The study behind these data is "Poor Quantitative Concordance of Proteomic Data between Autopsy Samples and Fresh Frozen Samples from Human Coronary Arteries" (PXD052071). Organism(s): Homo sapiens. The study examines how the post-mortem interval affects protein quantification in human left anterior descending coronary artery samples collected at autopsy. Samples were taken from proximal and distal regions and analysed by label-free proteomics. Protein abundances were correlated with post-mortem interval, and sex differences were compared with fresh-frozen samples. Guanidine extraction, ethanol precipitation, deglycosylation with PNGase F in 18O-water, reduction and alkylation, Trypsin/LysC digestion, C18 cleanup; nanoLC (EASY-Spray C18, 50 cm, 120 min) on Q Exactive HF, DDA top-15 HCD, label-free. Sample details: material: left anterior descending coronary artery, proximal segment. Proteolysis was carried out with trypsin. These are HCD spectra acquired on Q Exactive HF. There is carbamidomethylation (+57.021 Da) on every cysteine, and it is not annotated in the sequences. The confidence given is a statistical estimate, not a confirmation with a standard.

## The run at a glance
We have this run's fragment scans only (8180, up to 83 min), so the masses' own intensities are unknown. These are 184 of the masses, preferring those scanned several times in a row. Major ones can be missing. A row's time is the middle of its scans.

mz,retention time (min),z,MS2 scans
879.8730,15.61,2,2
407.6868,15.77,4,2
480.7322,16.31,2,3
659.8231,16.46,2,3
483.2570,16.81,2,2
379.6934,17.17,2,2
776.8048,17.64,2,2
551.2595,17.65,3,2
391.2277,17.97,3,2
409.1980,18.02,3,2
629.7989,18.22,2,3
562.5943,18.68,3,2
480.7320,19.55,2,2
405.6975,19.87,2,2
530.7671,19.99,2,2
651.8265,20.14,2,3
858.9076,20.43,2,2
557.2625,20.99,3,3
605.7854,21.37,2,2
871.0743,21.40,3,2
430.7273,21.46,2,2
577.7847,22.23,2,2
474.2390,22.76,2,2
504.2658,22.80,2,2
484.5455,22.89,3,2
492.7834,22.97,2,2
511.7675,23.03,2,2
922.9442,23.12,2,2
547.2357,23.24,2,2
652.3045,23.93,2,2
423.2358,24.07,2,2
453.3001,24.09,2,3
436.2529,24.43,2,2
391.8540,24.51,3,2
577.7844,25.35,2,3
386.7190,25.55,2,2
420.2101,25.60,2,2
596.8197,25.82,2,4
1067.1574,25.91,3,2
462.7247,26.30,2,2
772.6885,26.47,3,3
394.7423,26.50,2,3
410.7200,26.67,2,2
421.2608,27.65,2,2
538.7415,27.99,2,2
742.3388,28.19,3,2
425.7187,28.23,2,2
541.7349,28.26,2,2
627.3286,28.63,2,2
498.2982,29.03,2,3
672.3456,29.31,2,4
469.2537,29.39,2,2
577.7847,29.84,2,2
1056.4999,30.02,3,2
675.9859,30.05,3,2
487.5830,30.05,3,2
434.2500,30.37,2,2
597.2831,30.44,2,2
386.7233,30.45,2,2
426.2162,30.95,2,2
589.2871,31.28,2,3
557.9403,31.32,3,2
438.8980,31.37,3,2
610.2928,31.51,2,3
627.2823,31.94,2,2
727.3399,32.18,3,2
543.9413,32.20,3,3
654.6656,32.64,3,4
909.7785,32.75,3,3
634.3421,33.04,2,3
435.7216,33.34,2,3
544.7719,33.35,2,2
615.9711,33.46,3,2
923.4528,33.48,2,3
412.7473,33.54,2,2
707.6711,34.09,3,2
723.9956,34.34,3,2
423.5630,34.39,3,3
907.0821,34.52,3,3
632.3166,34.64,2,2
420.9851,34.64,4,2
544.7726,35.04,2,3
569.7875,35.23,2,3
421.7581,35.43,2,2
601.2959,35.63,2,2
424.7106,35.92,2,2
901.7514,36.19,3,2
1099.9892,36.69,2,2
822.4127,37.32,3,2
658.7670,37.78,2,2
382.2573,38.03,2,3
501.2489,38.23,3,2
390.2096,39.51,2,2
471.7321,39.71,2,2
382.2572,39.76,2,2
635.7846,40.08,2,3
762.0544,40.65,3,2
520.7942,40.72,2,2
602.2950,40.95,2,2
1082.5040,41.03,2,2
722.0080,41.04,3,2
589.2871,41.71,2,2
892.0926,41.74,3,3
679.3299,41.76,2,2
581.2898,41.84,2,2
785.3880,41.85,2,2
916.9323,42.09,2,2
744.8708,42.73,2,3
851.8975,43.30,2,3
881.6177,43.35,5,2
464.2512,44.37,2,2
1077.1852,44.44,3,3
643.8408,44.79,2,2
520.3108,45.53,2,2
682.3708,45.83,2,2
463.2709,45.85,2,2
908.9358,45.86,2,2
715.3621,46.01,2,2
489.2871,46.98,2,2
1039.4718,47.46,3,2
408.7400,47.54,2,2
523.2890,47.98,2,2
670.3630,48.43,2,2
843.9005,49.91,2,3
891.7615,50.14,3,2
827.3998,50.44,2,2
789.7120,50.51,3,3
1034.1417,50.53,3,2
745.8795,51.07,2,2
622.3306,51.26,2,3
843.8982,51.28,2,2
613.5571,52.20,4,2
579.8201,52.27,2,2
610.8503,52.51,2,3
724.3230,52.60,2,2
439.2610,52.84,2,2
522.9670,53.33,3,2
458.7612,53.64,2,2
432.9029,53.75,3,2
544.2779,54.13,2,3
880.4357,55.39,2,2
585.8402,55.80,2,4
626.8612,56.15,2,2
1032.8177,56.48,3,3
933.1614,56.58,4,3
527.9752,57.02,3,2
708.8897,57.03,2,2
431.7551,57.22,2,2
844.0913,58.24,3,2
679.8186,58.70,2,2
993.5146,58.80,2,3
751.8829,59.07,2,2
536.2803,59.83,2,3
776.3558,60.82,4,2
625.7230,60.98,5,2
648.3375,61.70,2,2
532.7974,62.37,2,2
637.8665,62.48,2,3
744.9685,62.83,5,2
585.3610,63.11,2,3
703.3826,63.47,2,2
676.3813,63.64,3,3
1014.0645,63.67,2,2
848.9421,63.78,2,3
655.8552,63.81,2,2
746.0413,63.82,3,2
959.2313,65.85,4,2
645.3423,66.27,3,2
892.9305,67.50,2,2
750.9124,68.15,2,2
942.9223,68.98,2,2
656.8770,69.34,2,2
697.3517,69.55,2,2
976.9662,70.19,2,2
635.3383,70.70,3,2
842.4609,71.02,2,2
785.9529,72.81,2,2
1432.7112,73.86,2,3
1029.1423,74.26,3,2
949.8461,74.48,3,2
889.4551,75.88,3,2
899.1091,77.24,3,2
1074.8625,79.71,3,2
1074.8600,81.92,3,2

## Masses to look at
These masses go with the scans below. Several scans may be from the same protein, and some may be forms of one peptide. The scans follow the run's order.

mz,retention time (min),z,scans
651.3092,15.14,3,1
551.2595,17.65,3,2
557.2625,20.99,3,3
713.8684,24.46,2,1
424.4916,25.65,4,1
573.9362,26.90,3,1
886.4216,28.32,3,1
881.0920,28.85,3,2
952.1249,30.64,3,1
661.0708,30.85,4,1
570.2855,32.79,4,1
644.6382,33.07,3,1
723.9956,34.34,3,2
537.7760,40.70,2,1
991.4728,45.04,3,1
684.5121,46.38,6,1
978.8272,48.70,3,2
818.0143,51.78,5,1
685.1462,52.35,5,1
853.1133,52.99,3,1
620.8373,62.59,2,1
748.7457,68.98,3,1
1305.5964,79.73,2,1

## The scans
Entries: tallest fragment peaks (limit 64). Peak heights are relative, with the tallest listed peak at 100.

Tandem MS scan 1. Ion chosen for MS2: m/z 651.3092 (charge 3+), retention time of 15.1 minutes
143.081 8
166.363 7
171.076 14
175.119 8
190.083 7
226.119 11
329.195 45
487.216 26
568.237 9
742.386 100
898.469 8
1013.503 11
Match: GDKGEP[Oxidation]GGPGADGVP[Oxidation]GKDGPR
Estimated confidence: 0.20
Close rivals: GDKGEPGGP[Oxidation]GADGVP[Oxidation]GKDGPR, probability 0.20
From: Collagen alpha-1(III) chain (COL3A1, P02461), if the peptide is right
Assigned peaks for the first candidate: 171.076 [b4-NH3²⁺], 175.119 [y1], 226.119 [internal PGA], 329.195 [y3], 487.216 [b5], 742.386 [y7], 898.469 [y9], 1013.503 [y10]

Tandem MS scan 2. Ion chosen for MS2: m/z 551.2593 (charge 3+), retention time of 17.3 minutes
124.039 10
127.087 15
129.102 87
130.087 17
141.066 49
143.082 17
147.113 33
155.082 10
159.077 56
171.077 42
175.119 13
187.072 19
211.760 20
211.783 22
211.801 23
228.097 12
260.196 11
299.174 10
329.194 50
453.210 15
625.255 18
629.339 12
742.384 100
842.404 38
Match: GEPGGP[Oxidation]GADGVP[Oxidation]GKDGPR
Estimated confidence: 0.20
Close rivals: GEP[Oxidation]GGPGADGVP[Oxidation]GKDGPR, probability 0.20
From: Collagen alpha-1(III) chain (COL3A1, P02461), if the peptide is right
Assigned peaks for the first candidate: 159.077 [a2], 175.119 [y1], 187.072 [b2], 228.097 [internal GGP[Oxidation]], 299.174 [internal P[Oxidation]GK], 329.194 [y3], 453.210 [internal PGGP[Oxidation]GA], 629.339 [y6], 742.384 [y7]

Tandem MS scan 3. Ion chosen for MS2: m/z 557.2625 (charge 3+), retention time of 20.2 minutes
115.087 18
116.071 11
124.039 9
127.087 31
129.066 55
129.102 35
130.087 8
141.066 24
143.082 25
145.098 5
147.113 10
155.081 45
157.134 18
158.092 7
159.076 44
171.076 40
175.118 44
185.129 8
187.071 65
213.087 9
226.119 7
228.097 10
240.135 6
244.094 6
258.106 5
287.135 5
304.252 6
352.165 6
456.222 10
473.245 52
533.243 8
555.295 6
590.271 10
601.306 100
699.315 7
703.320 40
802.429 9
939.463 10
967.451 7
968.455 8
Match: GAAGEPGRDGVP[Oxidation]GGP[Oxidation]GMR
Estimated confidence: 0.40
From: Collagen alpha-1(III) chain (COL3A1, P02461), if the peptide is right
Assigned peaks: 129.066 [b2], 158.092 [y1-NH3], 175.118 [y1], 228.097 [internal P[Oxidation]GG], 352.165 [y7²⁺], 533.243 [y5], 590.271 [y6], 703.320 [y7], 939.463 [a11], 967.451 [b11], 968.455 [b11 isotope]

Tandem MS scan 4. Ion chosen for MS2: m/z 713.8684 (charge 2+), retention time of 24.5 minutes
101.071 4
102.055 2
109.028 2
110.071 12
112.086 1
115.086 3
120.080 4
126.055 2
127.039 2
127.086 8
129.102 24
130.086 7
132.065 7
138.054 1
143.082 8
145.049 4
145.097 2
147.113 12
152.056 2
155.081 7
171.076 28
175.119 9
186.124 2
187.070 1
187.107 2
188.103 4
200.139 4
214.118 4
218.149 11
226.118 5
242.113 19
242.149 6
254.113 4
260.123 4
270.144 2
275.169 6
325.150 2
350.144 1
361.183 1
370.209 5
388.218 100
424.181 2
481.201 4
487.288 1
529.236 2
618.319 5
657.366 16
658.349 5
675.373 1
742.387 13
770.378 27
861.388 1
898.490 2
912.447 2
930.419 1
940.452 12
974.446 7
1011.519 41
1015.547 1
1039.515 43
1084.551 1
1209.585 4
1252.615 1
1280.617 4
Match: GERGEAGIP[Oxidation]GVP[Oxidation]GAK
Estimated confidence: 0.75
From: Collagen alpha-1(III) chain (COL3A1, P02461), if the peptide is right
Assigned peaks: 102.055 [imm. E], 112.086 [imm. R-NH3], 129.102 [y1-H2O], 130.086 [y1-NH3], 143.082 [internal P[Oxidation]G-CO], 147.113 [y1], 171.076 [internal P[Oxidation]G], 187.070 [b2], 200.139 [y2-H2O], 218.149 [y2], 242.113 [internal P[Oxidation]GA], 242.149 [internal AGI], 270.144 [internal P[Oxidation]GV], 275.169 [y3], 370.209 [y4-H2O], 388.218 [y4], 487.288 [y5], 529.236 [b5], 657.366 [y7], 742.387 [a8], 770.378 [b8], 898.490 [y10], 912.447 [a10], 940.452 [b10], 1011.519 [a11], 1039.515 [b11], 1084.551 [y12], 1209.585 [b13], 1280.617 [b14]

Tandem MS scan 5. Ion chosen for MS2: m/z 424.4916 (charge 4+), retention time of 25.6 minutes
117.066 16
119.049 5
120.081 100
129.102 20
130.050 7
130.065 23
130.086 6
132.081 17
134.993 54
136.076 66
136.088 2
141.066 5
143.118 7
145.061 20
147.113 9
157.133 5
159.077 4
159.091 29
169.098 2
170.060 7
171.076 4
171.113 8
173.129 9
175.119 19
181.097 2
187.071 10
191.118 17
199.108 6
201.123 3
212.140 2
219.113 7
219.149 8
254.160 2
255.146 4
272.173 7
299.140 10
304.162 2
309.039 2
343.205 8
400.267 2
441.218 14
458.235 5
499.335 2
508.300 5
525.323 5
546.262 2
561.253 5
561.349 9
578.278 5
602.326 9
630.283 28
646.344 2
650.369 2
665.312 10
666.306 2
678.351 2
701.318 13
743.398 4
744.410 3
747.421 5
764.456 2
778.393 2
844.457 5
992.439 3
Match: SGEPPRPLPPAAPRPR
Estimated confidence: 0.90
From: Latent-transforming growth factor beta-binding protein 2 (LTBP2, Q14767)
Assigned peaks: 117.066 [a2], 145.061 [b2], 175.119 [y1], 254.160 [y2-H2O], 255.146 [y2-NH3], 272.173 [y2], 508.300 [y4-NH3], 525.323 [y4], 650.369 [y6-NH3], 747.421 [y7-NH3], 764.456 [y7]

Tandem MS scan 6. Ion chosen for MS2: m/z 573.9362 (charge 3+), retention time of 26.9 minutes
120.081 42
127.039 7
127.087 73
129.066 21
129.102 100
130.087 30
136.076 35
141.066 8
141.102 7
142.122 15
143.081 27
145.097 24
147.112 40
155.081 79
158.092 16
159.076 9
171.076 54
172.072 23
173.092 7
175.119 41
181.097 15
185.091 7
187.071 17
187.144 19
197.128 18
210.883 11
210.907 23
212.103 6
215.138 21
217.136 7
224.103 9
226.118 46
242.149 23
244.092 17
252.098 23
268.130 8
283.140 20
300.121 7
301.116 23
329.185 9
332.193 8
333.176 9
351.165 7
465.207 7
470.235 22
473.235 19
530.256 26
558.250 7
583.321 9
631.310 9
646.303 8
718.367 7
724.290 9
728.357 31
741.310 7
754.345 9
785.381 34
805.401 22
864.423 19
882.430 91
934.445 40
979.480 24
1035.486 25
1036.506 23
Match: NGETGPQGPPGPTGPGGDK
Estimated confidence: 0.99
From: Collagen alpha-1(III) chain (COL3A1, P02461)
Assigned peaks: 129.102 [y1-H2O], 130.087 [y1-NH3], 147.112 [y1], 172.072 [b2], 212.103 [internal GPG], 283.140 [internal GPQ], 301.116 [b3], 473.235 [y5], 530.256 [y6], 631.310 [y7], 724.290 [b8-NH3], 728.357 [y8], 741.310 [b8], 785.381 [y9], 864.423 [y10-H2O], 882.430 [y10], 979.480 [y11], 1036.506 [y12]

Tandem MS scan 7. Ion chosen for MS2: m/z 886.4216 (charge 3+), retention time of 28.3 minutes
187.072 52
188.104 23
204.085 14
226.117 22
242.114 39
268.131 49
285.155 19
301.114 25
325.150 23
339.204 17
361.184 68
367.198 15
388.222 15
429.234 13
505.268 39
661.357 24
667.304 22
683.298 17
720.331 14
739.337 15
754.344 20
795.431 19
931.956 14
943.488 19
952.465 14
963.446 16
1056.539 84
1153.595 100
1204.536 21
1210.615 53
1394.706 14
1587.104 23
Match: unidentified

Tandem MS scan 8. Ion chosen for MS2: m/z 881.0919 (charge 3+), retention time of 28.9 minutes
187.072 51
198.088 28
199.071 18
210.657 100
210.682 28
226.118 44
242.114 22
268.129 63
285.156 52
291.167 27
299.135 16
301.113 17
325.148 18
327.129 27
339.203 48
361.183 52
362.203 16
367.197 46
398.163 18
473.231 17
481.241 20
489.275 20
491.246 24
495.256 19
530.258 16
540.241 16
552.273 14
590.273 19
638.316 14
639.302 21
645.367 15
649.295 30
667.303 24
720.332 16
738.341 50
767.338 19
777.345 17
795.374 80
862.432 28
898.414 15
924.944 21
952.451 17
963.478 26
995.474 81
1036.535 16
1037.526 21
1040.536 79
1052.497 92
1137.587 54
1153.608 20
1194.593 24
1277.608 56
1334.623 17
Match: GEGGPP[Oxidation]GVAGP[Oxidation]P[Oxidation]GGSGPAGPP[Oxidation]GPQGVKGER
Estimated confidence: 0.15
Close rivals: GEGGPP[Oxidation]GVAGPP[Oxidation]GGSGP[Oxidation]AGPP[Oxidation]GPQGVKGER, probability 0.15
From: Collagen alpha-1(III) chain (COL3A1, P02461), if the peptide is right
Assigned peaks for the first candidate: 187.072 [b2], 226.118 [internal GPA], 242.114 [internal AGP[Oxidation]], 268.129 [internal GPP[Oxidation]], 285.156 [internal QGV], 299.135 [internal GSGP], 301.113 [b4], 325.148 [internal GGPP[Oxidation]], 361.183 [y3], 367.197 [internal PP[Oxidation]GV], 398.163 [b5], 489.275 [y4], 495.256 [internal PP[Oxidation]GVAG], 552.273 [internal P[Oxidation]GPQGV], 645.367 [y6], 649.295 [b8-H2O], 667.303 [b8], 720.332 [b9-H2O], 738.341 [b9], 777.345 [b10-H2O], 795.374 [b10], 952.451 [y21²⁺], 1037.526 [y23²⁺], 1040.536 [y10], 1137.587 [y11]

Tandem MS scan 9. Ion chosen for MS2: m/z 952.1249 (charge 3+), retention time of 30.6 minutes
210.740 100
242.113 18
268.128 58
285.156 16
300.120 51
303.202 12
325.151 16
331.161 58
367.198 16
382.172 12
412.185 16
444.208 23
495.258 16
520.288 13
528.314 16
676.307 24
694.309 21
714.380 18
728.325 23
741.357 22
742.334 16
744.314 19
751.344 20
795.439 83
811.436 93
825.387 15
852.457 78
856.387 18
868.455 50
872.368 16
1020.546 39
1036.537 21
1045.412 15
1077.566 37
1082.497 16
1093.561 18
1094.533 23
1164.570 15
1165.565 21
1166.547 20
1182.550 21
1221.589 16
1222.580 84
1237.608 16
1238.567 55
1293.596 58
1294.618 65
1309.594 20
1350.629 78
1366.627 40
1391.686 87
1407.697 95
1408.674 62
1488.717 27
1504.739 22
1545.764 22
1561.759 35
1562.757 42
Match: GAP[Oxidation]GEKGEGGPP[Oxidation]GVAGP[Oxidation]P[Oxidation]GGSGPAGPP[Oxidation]GPQGVK
Estimated confidence: 0.10
Close rivals: GAP[Oxidation]GEKGEGGPP[Oxidation]GVAGPP[Oxidation]GGSGP[Oxidation]AGPP[Oxidation]GPQGVK, probability 0.10; GAP[Oxidation]GEKGEGGP[Oxidation]P[Oxidation]GVAGPP[Oxidation]GGSGPAGPP[Oxidation]GPQGVK, probability 0.05
From: Collagen alpha-1(III) chain (COL3A1, P02461), if the peptide is right
Assigned peaks for the first candidate: 242.113 [b3], 268.128 [internal GPP[Oxidation]], 285.156 [internal QGV], 300.120 [internal P[Oxidation]GE], 303.202 [y3], 325.151 [internal GGPP[Oxidation]], 367.198 [internal PP[Oxidation]GV], 444.208 [internal EKGE], 495.258 [internal PP[Oxidation]GVAG], 528.314 [y5], 742.334 [b8], 795.439 [y8], 852.457 [y9], 856.387 [b10], 1020.546 [y11], 1077.566 [y12], 1222.580 [b14], 1293.596 [b15], 1350.629 [b16], 1391.686 [y16], 1504.739 [y17], 1561.759 [y18], 1562.757 [y18 isotope]

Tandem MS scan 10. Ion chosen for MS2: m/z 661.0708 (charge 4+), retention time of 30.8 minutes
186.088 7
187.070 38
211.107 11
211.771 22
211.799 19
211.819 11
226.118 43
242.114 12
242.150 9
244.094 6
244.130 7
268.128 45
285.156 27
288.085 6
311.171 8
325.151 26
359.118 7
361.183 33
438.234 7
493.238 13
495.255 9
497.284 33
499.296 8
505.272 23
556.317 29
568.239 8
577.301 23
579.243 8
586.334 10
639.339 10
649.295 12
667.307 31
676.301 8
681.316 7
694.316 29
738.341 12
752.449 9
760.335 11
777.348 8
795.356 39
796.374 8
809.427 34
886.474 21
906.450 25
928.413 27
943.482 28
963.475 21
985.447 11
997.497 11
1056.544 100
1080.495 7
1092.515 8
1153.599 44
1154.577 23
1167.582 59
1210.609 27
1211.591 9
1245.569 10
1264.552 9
Match: GEGGPP[Oxidation]GVAGPP[Oxidation]GGSGPAGPP[Oxidation]GP[Oxidation]QGVKGER
Estimated confidence: 0.35
From: Collagen alpha-1(III) chain (COL3A1, P02461), if the peptide is right
Assigned peaks: 187.070 [b2], 226.118 [internal AGP], 242.114 [internal SGP], 244.094 [b3], 268.128 [internal GPP[Oxidation]], 285.156 [internal QGV], 325.151 [internal GGPP[Oxidation]], 361.183 [y3], 438.234 [internal PP[Oxidation]GVA], 493.238 [internal PAGPP[Oxidation]G], 495.255 [internal PP[Oxidation]GVAG], 568.239 [b7], 577.301 [y11²⁺], 649.295 [b8-H2O], 667.307 [b8], 738.341 [b9], 777.348 [b10-H2O], 795.356 [b10], 886.474 [y8], 943.482 [y9], 1056.544 [y10], 1153.599 [y11], 1210.609 [y12], 1245.569 [b16-H2O]

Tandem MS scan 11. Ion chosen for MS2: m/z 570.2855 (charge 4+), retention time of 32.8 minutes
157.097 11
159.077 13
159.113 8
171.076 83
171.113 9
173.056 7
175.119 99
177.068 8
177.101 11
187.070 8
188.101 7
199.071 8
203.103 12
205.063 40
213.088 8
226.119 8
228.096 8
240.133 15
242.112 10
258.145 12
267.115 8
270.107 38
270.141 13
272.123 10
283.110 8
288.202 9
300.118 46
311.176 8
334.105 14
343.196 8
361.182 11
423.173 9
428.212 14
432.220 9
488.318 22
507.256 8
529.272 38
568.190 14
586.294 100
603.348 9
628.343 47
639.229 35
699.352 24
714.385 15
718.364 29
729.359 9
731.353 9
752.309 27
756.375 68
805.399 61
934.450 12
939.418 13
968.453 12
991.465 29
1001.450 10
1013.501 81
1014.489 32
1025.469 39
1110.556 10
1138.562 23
Match: GAP[Oxidation]GFRGPAGPNGIP[Oxidation]GEKGPAGER
Estimated confidence: 0.30
From: Collagen alpha-1(III) chain (COL3A1, P02461), if the peptide is right
Assigned peaks: 175.119 [y1], 226.119 [internal GPA], 242.112 [b3], 300.118 [internal P[Oxidation]GE], 361.182 [y3], 428.212 [internal P[Oxidation]GEK], 432.220 [y4], 507.256 [y10²⁺], 529.272 [y5], 586.294 [y6], 714.385 [y7], 718.364 [b16²⁺], 756.375 [b8], 1013.501 [y10]

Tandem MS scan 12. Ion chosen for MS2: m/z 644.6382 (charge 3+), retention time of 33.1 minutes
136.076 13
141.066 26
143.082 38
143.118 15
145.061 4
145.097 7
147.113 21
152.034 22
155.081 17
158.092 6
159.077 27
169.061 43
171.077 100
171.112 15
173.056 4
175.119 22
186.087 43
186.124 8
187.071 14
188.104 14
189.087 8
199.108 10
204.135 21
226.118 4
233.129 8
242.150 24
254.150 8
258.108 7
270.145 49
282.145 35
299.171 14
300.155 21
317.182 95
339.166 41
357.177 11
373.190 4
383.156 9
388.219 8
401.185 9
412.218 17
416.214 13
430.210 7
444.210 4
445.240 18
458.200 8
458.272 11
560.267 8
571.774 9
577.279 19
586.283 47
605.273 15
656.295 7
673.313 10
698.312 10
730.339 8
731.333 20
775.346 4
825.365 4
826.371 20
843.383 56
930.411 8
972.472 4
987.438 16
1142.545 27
Match: GQP[Oxidation]GVMGFP[Oxidation]GP[Oxidation]KGNDGAP[Oxidation]GK
Estimated confidence: 0.65
Close rivals: GQPGVM[Oxidation]GFP[Oxidation]GP[Oxidation]KGNDGAP[Oxidation]GK, probability 0.10
From: Collagen alpha-1(III) chain (COL3A1, P02461), if the peptide is right
Assigned peaks for the first candidate: 147.113 [y1], 158.092 [a2], 169.061 [b2-NH3], 186.087 [b2], 186.124 [y2-H2O], 204.135 [y2], 270.145 [internal P[Oxidation]GV], 299.171 [y3-H2O], 300.155 [y3-NH3], 317.182 [y3], 388.219 [y4], 401.185 [internal P[Oxidation]GVM], 412.218 [internal P[Oxidation]GP[Oxidation]K], 445.240 [y5], 560.267 [y6], 571.774 [y12²⁺], 605.273 [internal P[Oxidation]GVMGF], 656.295 [y7-H2O], 730.339 [y15-H2O²⁺], 731.333 [y8], 972.472 [y10], 1142.545 [y12]

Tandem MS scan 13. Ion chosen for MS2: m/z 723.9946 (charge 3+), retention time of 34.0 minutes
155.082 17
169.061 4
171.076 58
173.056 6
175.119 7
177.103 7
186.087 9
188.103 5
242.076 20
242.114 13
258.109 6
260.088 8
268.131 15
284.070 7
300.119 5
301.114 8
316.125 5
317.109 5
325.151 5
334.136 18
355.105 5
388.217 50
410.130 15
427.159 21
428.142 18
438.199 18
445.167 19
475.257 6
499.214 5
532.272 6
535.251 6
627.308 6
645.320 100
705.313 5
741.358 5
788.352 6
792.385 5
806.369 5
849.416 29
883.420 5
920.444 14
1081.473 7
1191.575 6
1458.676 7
Match: GSDGQP[Oxidation]GPP[Oxidation]GPP[Oxidation]GTAGFP[Oxidation]GSP[Oxidation]GAK
Estimated confidence: 0.60
From: Collagen alpha-1(III) chain (COL3A1, P02461), if the peptide is right
Assigned peaks: 155.082 [internal GP], 171.076 [internal P[Oxidation]G], 173.056 [internal DG], 186.087 [internal GQ], 242.076 [b3-H2O], 242.114 [internal QP[Oxidation]], 258.109 [internal P[Oxidation]GS], 260.088 [b3], 268.131 [internal P[Oxidation]GP], 301.114 [internal DGQ], 317.109 [b4], 325.151 [internal GPP[Oxidation]G], 388.217 [y4], 427.159 [b5-H2O], 428.142 [b5-NH3], 438.199 [internal P[Oxidation]GPP[Oxidation]G], 445.167 [b5], 475.257 [y5], 499.214 [internal P[Oxidation]GSP[Oxidation]GA], 532.272 [y6], 535.251 [internal P[Oxidation]GPP[Oxidation]GP], 627.308 [y7-H2O], 645.320 [y7], 792.385 [y8], 849.416 [y9], 920.444 [y10], 1191.575 [y13], 1458.676 [y16]

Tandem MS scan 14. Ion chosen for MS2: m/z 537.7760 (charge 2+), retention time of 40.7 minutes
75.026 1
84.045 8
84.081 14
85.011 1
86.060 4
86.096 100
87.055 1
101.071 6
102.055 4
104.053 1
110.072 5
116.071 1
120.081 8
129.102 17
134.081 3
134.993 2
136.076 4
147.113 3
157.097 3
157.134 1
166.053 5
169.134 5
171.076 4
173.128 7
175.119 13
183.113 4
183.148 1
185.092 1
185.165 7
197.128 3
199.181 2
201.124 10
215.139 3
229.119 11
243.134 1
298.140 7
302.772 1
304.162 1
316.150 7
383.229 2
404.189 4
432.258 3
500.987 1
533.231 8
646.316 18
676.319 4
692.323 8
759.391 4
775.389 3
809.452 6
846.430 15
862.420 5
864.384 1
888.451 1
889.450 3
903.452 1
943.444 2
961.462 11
Match: IDSLLENDR
Estimated confidence: 0.99
From: Clusterin (CLU, P10909)
Assigned peaks: 84.045 [imm. E-H2O], 86.096 [imm. L/I], 87.055 [imm. N], 102.055 [imm. E], 175.119 [y1], 201.124 [a2], 215.139 [internal LE-CO], 229.119 [b2], 243.134 [internal LE], 298.140 [b3-H2O], 316.150 [b3], 404.189 [y3], 533.231 [y4], 646.316 [y5], 846.430 [y7], 943.444 [y8-H2O], 961.462 [y8]

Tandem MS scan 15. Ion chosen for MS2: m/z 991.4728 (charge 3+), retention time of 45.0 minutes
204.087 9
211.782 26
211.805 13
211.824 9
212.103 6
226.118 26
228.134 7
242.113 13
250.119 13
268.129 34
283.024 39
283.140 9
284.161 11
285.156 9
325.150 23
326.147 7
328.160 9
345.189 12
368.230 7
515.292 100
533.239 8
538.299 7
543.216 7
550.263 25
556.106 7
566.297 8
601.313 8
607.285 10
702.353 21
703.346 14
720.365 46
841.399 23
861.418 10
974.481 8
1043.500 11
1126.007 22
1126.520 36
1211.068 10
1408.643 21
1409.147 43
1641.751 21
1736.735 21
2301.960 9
Match: GPP[Oxidation]GPQGLP[Oxidation]GLAGTAGEPGRDGNP[Oxidation]GSDGLP[Oxidation]GR
Estimated confidence: 0.20
Close rivals: GPP[Oxidation]GPQGLPGLAGTAGEP[Oxidation]GRDGNP[Oxidation]GSDGLP[Oxidation]GR, probability 0.15
From: Collagen alpha-1(III) chain (COL3A1, P02461), if the peptide is right
Assigned peaks for the first candidate: 226.118 [internal PQ], 250.119 [b3-H2O], 268.129 [b3], 283.140 [internal GPQ], 284.161 [internal GLP[Oxidation]], 325.150 [b4], 328.160 [y3-NH3], 345.189 [y3], 515.292 [y5], 533.239 [b6-NH3], 550.263 [b6], 566.297 [internal P[Oxidation]GPQGL], 607.285 [b7], 702.353 [b8-H2O], 703.346 [b8-NH3], 720.365 [b8], 1043.500 [b23²⁺]

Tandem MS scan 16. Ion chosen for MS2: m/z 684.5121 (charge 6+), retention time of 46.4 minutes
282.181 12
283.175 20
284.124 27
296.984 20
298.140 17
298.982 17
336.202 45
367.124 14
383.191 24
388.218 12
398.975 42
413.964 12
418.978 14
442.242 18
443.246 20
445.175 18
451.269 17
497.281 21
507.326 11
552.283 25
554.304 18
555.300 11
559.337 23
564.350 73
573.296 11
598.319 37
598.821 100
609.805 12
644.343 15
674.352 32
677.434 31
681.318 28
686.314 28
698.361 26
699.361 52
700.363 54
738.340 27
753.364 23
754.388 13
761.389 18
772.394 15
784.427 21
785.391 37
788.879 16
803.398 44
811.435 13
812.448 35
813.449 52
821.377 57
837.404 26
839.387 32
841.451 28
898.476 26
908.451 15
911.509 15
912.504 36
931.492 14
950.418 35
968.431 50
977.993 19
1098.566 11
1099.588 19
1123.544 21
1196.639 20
Match: VHVSEEGTEPEAM[Oxidation]LQVLGPKPALPAGTEDTAKEDAANRK
Estimated confidence: 0.90
From: Gelsolin (GSN, P06396)
Assigned peaks: 282.181 [internal PAL], 283.175 [internal GPK], 298.140 [internal PEA], 336.202 [b3], 445.175 [internal PEAM[Oxidation]], 507.326 [internal PKPAL], 609.805 [y11²⁺], 674.352 [y6], 681.318 [b6], 686.314 [internal PEAM[Oxidation]LQ], 738.340 [b7], 753.364 [y14²⁺], 785.391 [y7-H2O], 788.879 [y15²⁺], 803.398 [y7], 821.377 [b8-H2O], 837.404 [y16²⁺], 839.387 [b8], 931.492 [y8], 950.418 [b9-H2O], 968.431 [b9], 977.993 [y19²⁺]

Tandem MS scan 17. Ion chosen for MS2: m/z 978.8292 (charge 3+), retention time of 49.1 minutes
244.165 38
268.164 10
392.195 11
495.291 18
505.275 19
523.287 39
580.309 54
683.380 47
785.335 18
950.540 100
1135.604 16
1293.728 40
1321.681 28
Match: GPTGPIGPP[Oxidation]GPAGQP[Oxidation]GDKGEGGAPGLP[Oxidation]GIAGPR
Estimated confidence: 0.30
From: Collagen alpha-1(III) chain (COL3A1, P02461), if the peptide is right
Assigned peaks: 268.164 [internal GPI], 392.195 [b5-H2O], 495.291 [a6], 505.275 [b6-H2O], 523.287 [b6], 580.309 [b7], 683.380 [y7], 950.540 [y10], 1135.604 [y13], 1321.681 [y15]

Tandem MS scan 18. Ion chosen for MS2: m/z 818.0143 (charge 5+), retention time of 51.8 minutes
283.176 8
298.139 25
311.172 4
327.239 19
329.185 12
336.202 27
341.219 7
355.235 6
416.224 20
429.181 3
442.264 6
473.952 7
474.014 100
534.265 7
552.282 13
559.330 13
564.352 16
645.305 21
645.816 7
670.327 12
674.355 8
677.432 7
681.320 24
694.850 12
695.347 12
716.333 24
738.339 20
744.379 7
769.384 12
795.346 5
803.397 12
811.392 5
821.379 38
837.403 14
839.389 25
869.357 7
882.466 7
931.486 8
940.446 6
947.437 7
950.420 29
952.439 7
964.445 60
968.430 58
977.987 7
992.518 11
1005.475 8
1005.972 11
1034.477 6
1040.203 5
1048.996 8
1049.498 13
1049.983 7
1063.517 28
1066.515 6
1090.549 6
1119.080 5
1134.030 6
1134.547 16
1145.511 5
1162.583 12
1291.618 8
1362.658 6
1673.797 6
Compared with scan 16, this peptide measures about 15.99 Da lighter. Shared peaks include scan 16's b7, b8, b9, y6, y7, y8, y16²⁺ and y19²⁺.
Match: VHVSEEGTEPEAMLQVLGPKPALPAGTEDTAKEDAANRK
Estimated confidence: 0.90
From: Gelsolin (GSN, P06396)
Assigned peaks: 283.176 [internal GPK], 298.139 [internal PEA], 311.172 [y8³⁺], 336.202 [b3], 341.219 [internal LQV], 429.181 [internal PEAM], 534.265 [b5-H2O], 552.282 [b5], 559.330 [y5], 674.355 [y6], 681.320 [b6], 716.333 [y13-NH3²⁺], 738.339 [b7], 803.397 [y7], 811.392 [a8], 821.379 [b8-H2O], 837.403 [y16²⁺], 839.389 [b8], 931.486 [y8], 950.420 [b9-H2O], 968.430 [b9], 977.987 [y19²⁺], 1040.203 [y30³⁺], 1090.549 [y21²⁺], 1119.080 [y22²⁺], 1673.797 [y16]
Likely co-fragmented peptide: ALGISPFHEHAEVVFTANDSGPR, charge 3, m/z 817.74; its peaks: 355.235 [b4], 416.224 [y4], 442.264 [b5], 964.445 [y9], 1063.517 [y10], 1162.583 [y11], 1291.618 [y12], 1362.658 [y13]

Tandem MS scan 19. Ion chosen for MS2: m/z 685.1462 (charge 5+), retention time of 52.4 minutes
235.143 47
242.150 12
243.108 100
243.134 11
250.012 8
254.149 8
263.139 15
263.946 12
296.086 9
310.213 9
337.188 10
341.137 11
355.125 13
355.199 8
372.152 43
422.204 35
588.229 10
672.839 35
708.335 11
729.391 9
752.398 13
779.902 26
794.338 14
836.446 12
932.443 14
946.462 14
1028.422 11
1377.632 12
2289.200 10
Match: NQELEDNVHISPN[Deamidated]GSIITIVGTRPSNHGTYR as its M+2 isotope
Estimated confidence: 0.45
Close rivals: NQELEDN[Deamidated]VHISPNGSIITIVGTRPSNHGTYR as its M+2 isotope, probability 0.10
From: Basement membrane-specific heparan sulfate proteoglycan core protein (HSPG2, P98160), if the peptide is right
Assigned peaks for the first candidate: 243.108 [b2], 243.134 [internal EL], 355.125 [b3-NH3], 372.152 [b3], 422.204 [y3-NH3], 672.839 [y12²⁺], 729.391 [y13²⁺], 779.902 [y14²⁺], 836.446 [y15²⁺]

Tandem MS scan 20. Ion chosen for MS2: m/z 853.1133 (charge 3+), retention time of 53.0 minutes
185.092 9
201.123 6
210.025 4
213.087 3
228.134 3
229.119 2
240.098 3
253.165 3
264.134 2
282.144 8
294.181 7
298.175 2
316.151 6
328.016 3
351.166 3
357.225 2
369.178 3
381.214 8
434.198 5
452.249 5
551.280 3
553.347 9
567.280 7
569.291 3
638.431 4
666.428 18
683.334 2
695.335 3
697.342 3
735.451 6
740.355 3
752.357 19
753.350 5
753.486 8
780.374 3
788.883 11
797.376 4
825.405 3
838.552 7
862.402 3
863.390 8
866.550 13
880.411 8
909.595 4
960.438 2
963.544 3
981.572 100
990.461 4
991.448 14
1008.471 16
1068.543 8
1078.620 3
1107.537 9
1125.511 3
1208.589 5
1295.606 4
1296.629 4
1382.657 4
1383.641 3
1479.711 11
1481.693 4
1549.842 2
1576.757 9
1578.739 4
Match: LRSPVISIDPPSSTVQQGQDASFK
Estimated confidence: 0.99
From: Basement membrane-specific heparan sulfate proteoglycan core protein (HSPG2, P98160)
Assigned peaks: 185.092 [internal SP], 201.123 [internal IS], 213.087 [internal DP], 228.134 [internal VQ], 229.119 [internal ID], 253.165 [b2-NH3], 264.134 [internal PPS-H2O], 282.144 [internal PPS], 294.181 [y2], 316.151 [internal SID], 357.225 [b3], 369.178 [internal PPSS], 381.214 [y3], 452.249 [y4], 553.347 [b5], 567.280 [y5], 569.291 [internal PPSSTV], 638.431 [a6], 666.428 [b6], 695.335 [y6], 735.451 [b7-H2O], 740.355 [y14²⁺], 752.357 [y7], 780.374 [y15-NH3²⁺], 788.883 [y15²⁺], 838.552 [a8], 862.402 [y8-H2O], 863.390 [y8-NH3], 866.550 [b8], 880.411 [y8], 981.572 [b9], 990.461 [y9-H2O], 991.448 [y9-NH3], 1008.471 [y9], 1078.620 [b10], 1107.537 [y10], 1208.589 [y11], 1295.606 [y12], 1382.657 [y13], 1479.711 [y14], 1549.842 [b15], 1576.757 [y15]

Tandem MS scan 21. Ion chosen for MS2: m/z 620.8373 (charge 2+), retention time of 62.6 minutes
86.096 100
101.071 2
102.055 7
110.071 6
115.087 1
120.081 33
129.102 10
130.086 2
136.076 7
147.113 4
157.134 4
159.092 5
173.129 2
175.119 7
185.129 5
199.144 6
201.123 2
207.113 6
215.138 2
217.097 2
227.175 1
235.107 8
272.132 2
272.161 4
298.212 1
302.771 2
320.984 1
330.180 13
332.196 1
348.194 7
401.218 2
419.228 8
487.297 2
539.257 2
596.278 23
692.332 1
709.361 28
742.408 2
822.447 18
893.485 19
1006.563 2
Match: FSIAILGSYNR
Estimated confidence: 0.99
From: Integrin alpha-1 (ITGA1, P56199)
Assigned peaks: 86.096 [imm. L/I], 120.081 [imm. F], 136.076 [imm. Y], 157.134 [internal IA-CO], 173.129 [internal SI-CO], 175.119 [y1], 185.129 [internal IA], 201.123 [internal SI], 207.113 [a2], 217.097 [b2-H2O], 227.175 [internal IL], 235.107 [b2], 272.132 [y2-NH3], 272.161 [internal SIA], 298.212 [internal IAI], 330.180 [b3-H2O], 348.194 [b3], 401.218 [b4-H2O], 419.228 [b4], 539.257 [y4], 596.278 [y5], 692.332 [y6-NH3], 709.361 [y6], 822.447 [y7], 893.485 [y8], 1006.563 [y9]

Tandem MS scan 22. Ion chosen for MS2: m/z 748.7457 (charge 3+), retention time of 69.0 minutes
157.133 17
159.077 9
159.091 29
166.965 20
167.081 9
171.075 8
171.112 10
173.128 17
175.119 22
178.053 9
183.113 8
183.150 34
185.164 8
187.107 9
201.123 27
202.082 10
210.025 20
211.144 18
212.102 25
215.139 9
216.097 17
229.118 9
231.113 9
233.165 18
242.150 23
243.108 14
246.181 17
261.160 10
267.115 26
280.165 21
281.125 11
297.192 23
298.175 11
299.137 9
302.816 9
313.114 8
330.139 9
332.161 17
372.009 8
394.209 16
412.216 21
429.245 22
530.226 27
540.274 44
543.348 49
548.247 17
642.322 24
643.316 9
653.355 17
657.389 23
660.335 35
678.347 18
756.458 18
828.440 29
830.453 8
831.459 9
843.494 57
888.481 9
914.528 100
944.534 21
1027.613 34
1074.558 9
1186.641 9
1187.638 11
Match: QSTFTLPLSNQLASVNPSLVK
Estimated confidence: 0.98
From: Latent-transforming growth factor beta-binding protein 2 (LTBP2, Q14767)
Assigned peaks: 215.139 [y4-NH3²⁺], 216.097 [b2], 246.181 [y2], 280.165 [internal PLS-H2O], 298.175 [internal PLS], 299.137 [b3-H2O], 330.139 [internal SNQ], 412.216 [internal PLSN], 540.274 [internal PLSNQ], 543.348 [y5], 657.389 [y6], 660.335 [b6-H2O], 678.347 [b6], 756.458 [y7], 843.494 [y8], 888.481 [b8], 914.528 [y9], 1027.613 [y10]

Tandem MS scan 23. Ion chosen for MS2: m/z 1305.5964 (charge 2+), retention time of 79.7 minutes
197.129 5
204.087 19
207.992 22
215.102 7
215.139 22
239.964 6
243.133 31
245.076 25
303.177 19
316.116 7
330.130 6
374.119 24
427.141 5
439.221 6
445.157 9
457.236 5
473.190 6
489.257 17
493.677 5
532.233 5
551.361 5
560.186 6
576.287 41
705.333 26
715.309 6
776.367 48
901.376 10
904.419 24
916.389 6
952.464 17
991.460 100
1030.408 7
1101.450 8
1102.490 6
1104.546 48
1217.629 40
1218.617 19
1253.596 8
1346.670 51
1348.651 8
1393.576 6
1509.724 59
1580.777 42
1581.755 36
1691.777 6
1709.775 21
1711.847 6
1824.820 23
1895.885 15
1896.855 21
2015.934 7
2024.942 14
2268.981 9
Match: ELVDEEADEAYELLSQAESWQR
Estimated confidence: 0.99
From: Laminin subunit alpha-4 (LAMA4, Q16363)
Assigned peaks: 215.102 [internal VD], 215.139 [a2], 243.133 [b2], 245.076 [internal DE], 303.177 [y2], 316.116 [internal EAD], 330.130 [internal EEA], 374.119 [internal DEE], 439.221 [b4-H2O], 445.157 [internal DEEA], 457.236 [b4], 473.190 [internal VDEE], 489.257 [y3], 576.287 [y4], 705.333 [y5], 715.309 [b6], 776.367 [y6], 901.376 [b8], 904.419 [y7], 991.460 [y8], 1030.408 [b9], 1101.450 [b10], 1104.546 [y9], 1217.629 [y10], 1346.670 [y11], 1393.576 [b12], 1509.724 [y12], 1580.777 [y13], 1691.777 [y14-H2O], 1824.820 [y15], 1895.885 [y16], 2024.942 [y17], 2268.981 [y19]

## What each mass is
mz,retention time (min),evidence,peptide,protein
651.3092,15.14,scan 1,GDKGEP[Oxidation]GGPGADGVP[Oxidation]GKDGPR (only a guess),"COL3A1, if the peptide is right"
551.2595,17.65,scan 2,GEPGGP[Oxidation]GADGVP[Oxidation]GKDGPR (only a guess),"COL3A1, if the peptide is right"
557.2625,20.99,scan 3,GAAGEPGRDGVP[Oxidation]GGP[Oxidation]GMR (only a guess),"COL3A1, if the peptide is right"
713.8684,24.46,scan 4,GERGEAGIP[Oxidation]GVP[Oxidation]GAK (uncertain),"COL3A1, if the peptide is right"
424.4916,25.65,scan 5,SGEPPRPLPPAAPRPR,LTBP2
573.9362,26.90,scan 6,NGETGPQGPPGPTGPGGDK,COL3A1
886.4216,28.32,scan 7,unknown,-
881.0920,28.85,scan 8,GEGGPP[Oxidation]GVAGP[Oxidation]P[Oxidation]GGSGPAGPP[Oxidation]GPQGVKGER (only a guess),"COL3A1, if the peptide is right"
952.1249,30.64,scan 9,GAP[Oxidation]GEKGEGGPP[Oxidation]GVAGP[Oxidation]P[Oxidation]GGSGPAGPP[Oxidation]GPQGVK (only a guess),"COL3A1, if the peptide is right"
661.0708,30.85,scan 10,GEGGPP[Oxidation]GVAGPP[Oxidation]GGSGPAGPP[Oxidation]GP[Oxidation]QGVKGER (only a guess),"COL3A1, if the peptide is right"
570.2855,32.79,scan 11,GAP[Oxidation]GFRGPAGPNGIP[Oxidation]GEKGPAGER (only a guess),"COL3A1, if the peptide is right"
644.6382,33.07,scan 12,GQP[Oxidation]GVMGFP[Oxidation]GP[Oxidation]KGNDGAP[Oxidation]GK (uncertain),"COL3A1, if the peptide is right"
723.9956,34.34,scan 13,GSDGQP[Oxidation]GPP[Oxidation]GPP[Oxidation]GTAGFP[Oxidation]GSP[Oxidation]GAK (uncertain),"COL3A1, if the peptide is right"
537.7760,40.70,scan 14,IDSLLENDR,CLU
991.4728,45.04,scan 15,GPP[Oxidation]GPQGLP[Oxidation]GLAGTAGEPGRDGNP[Oxidation]GSDGLP[Oxidation]GR (only a guess),"COL3A1, if the peptide is right"
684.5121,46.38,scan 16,VHVSEEGTEPEAM[Oxidation]LQVLGPKPALPAGTEDTAKEDAANRK,GSN
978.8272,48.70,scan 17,GPTGPIGPP[Oxidation]GPAGQP[Oxidation]GDKGEGGAPGLP[Oxidation]GIAGPR (only a guess),"COL3A1, if the peptide is right"
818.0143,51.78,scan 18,VHVSEEGTEPEAMLQVLGPKPALPAGTEDTAKEDAANRK,GSN
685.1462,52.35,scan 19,NQELEDNVHISPN[Deamidated]GSIITIVGTRPSNHGTYR as its M+2 isotope (only a guess),"HSPG2, if the peptide is right"
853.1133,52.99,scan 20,LRSPVISIDPPSSTVQQGQDASFK,HSPG2
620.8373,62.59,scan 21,FSIAILGSYNR,ITGA1
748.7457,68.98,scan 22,QSTFTLPLSNQLASVNPSLVK,LTBP2
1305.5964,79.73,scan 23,ELVDEEADEAYELLSQAESWQR,LAMA4

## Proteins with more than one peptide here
- Scans 5 and 22: 2 peptides of Latent-transforming growth factor beta-binding protein 2 (LTBP2, Q14767). These scans cover residues 455-475 and 533-548 of its 1821 residues.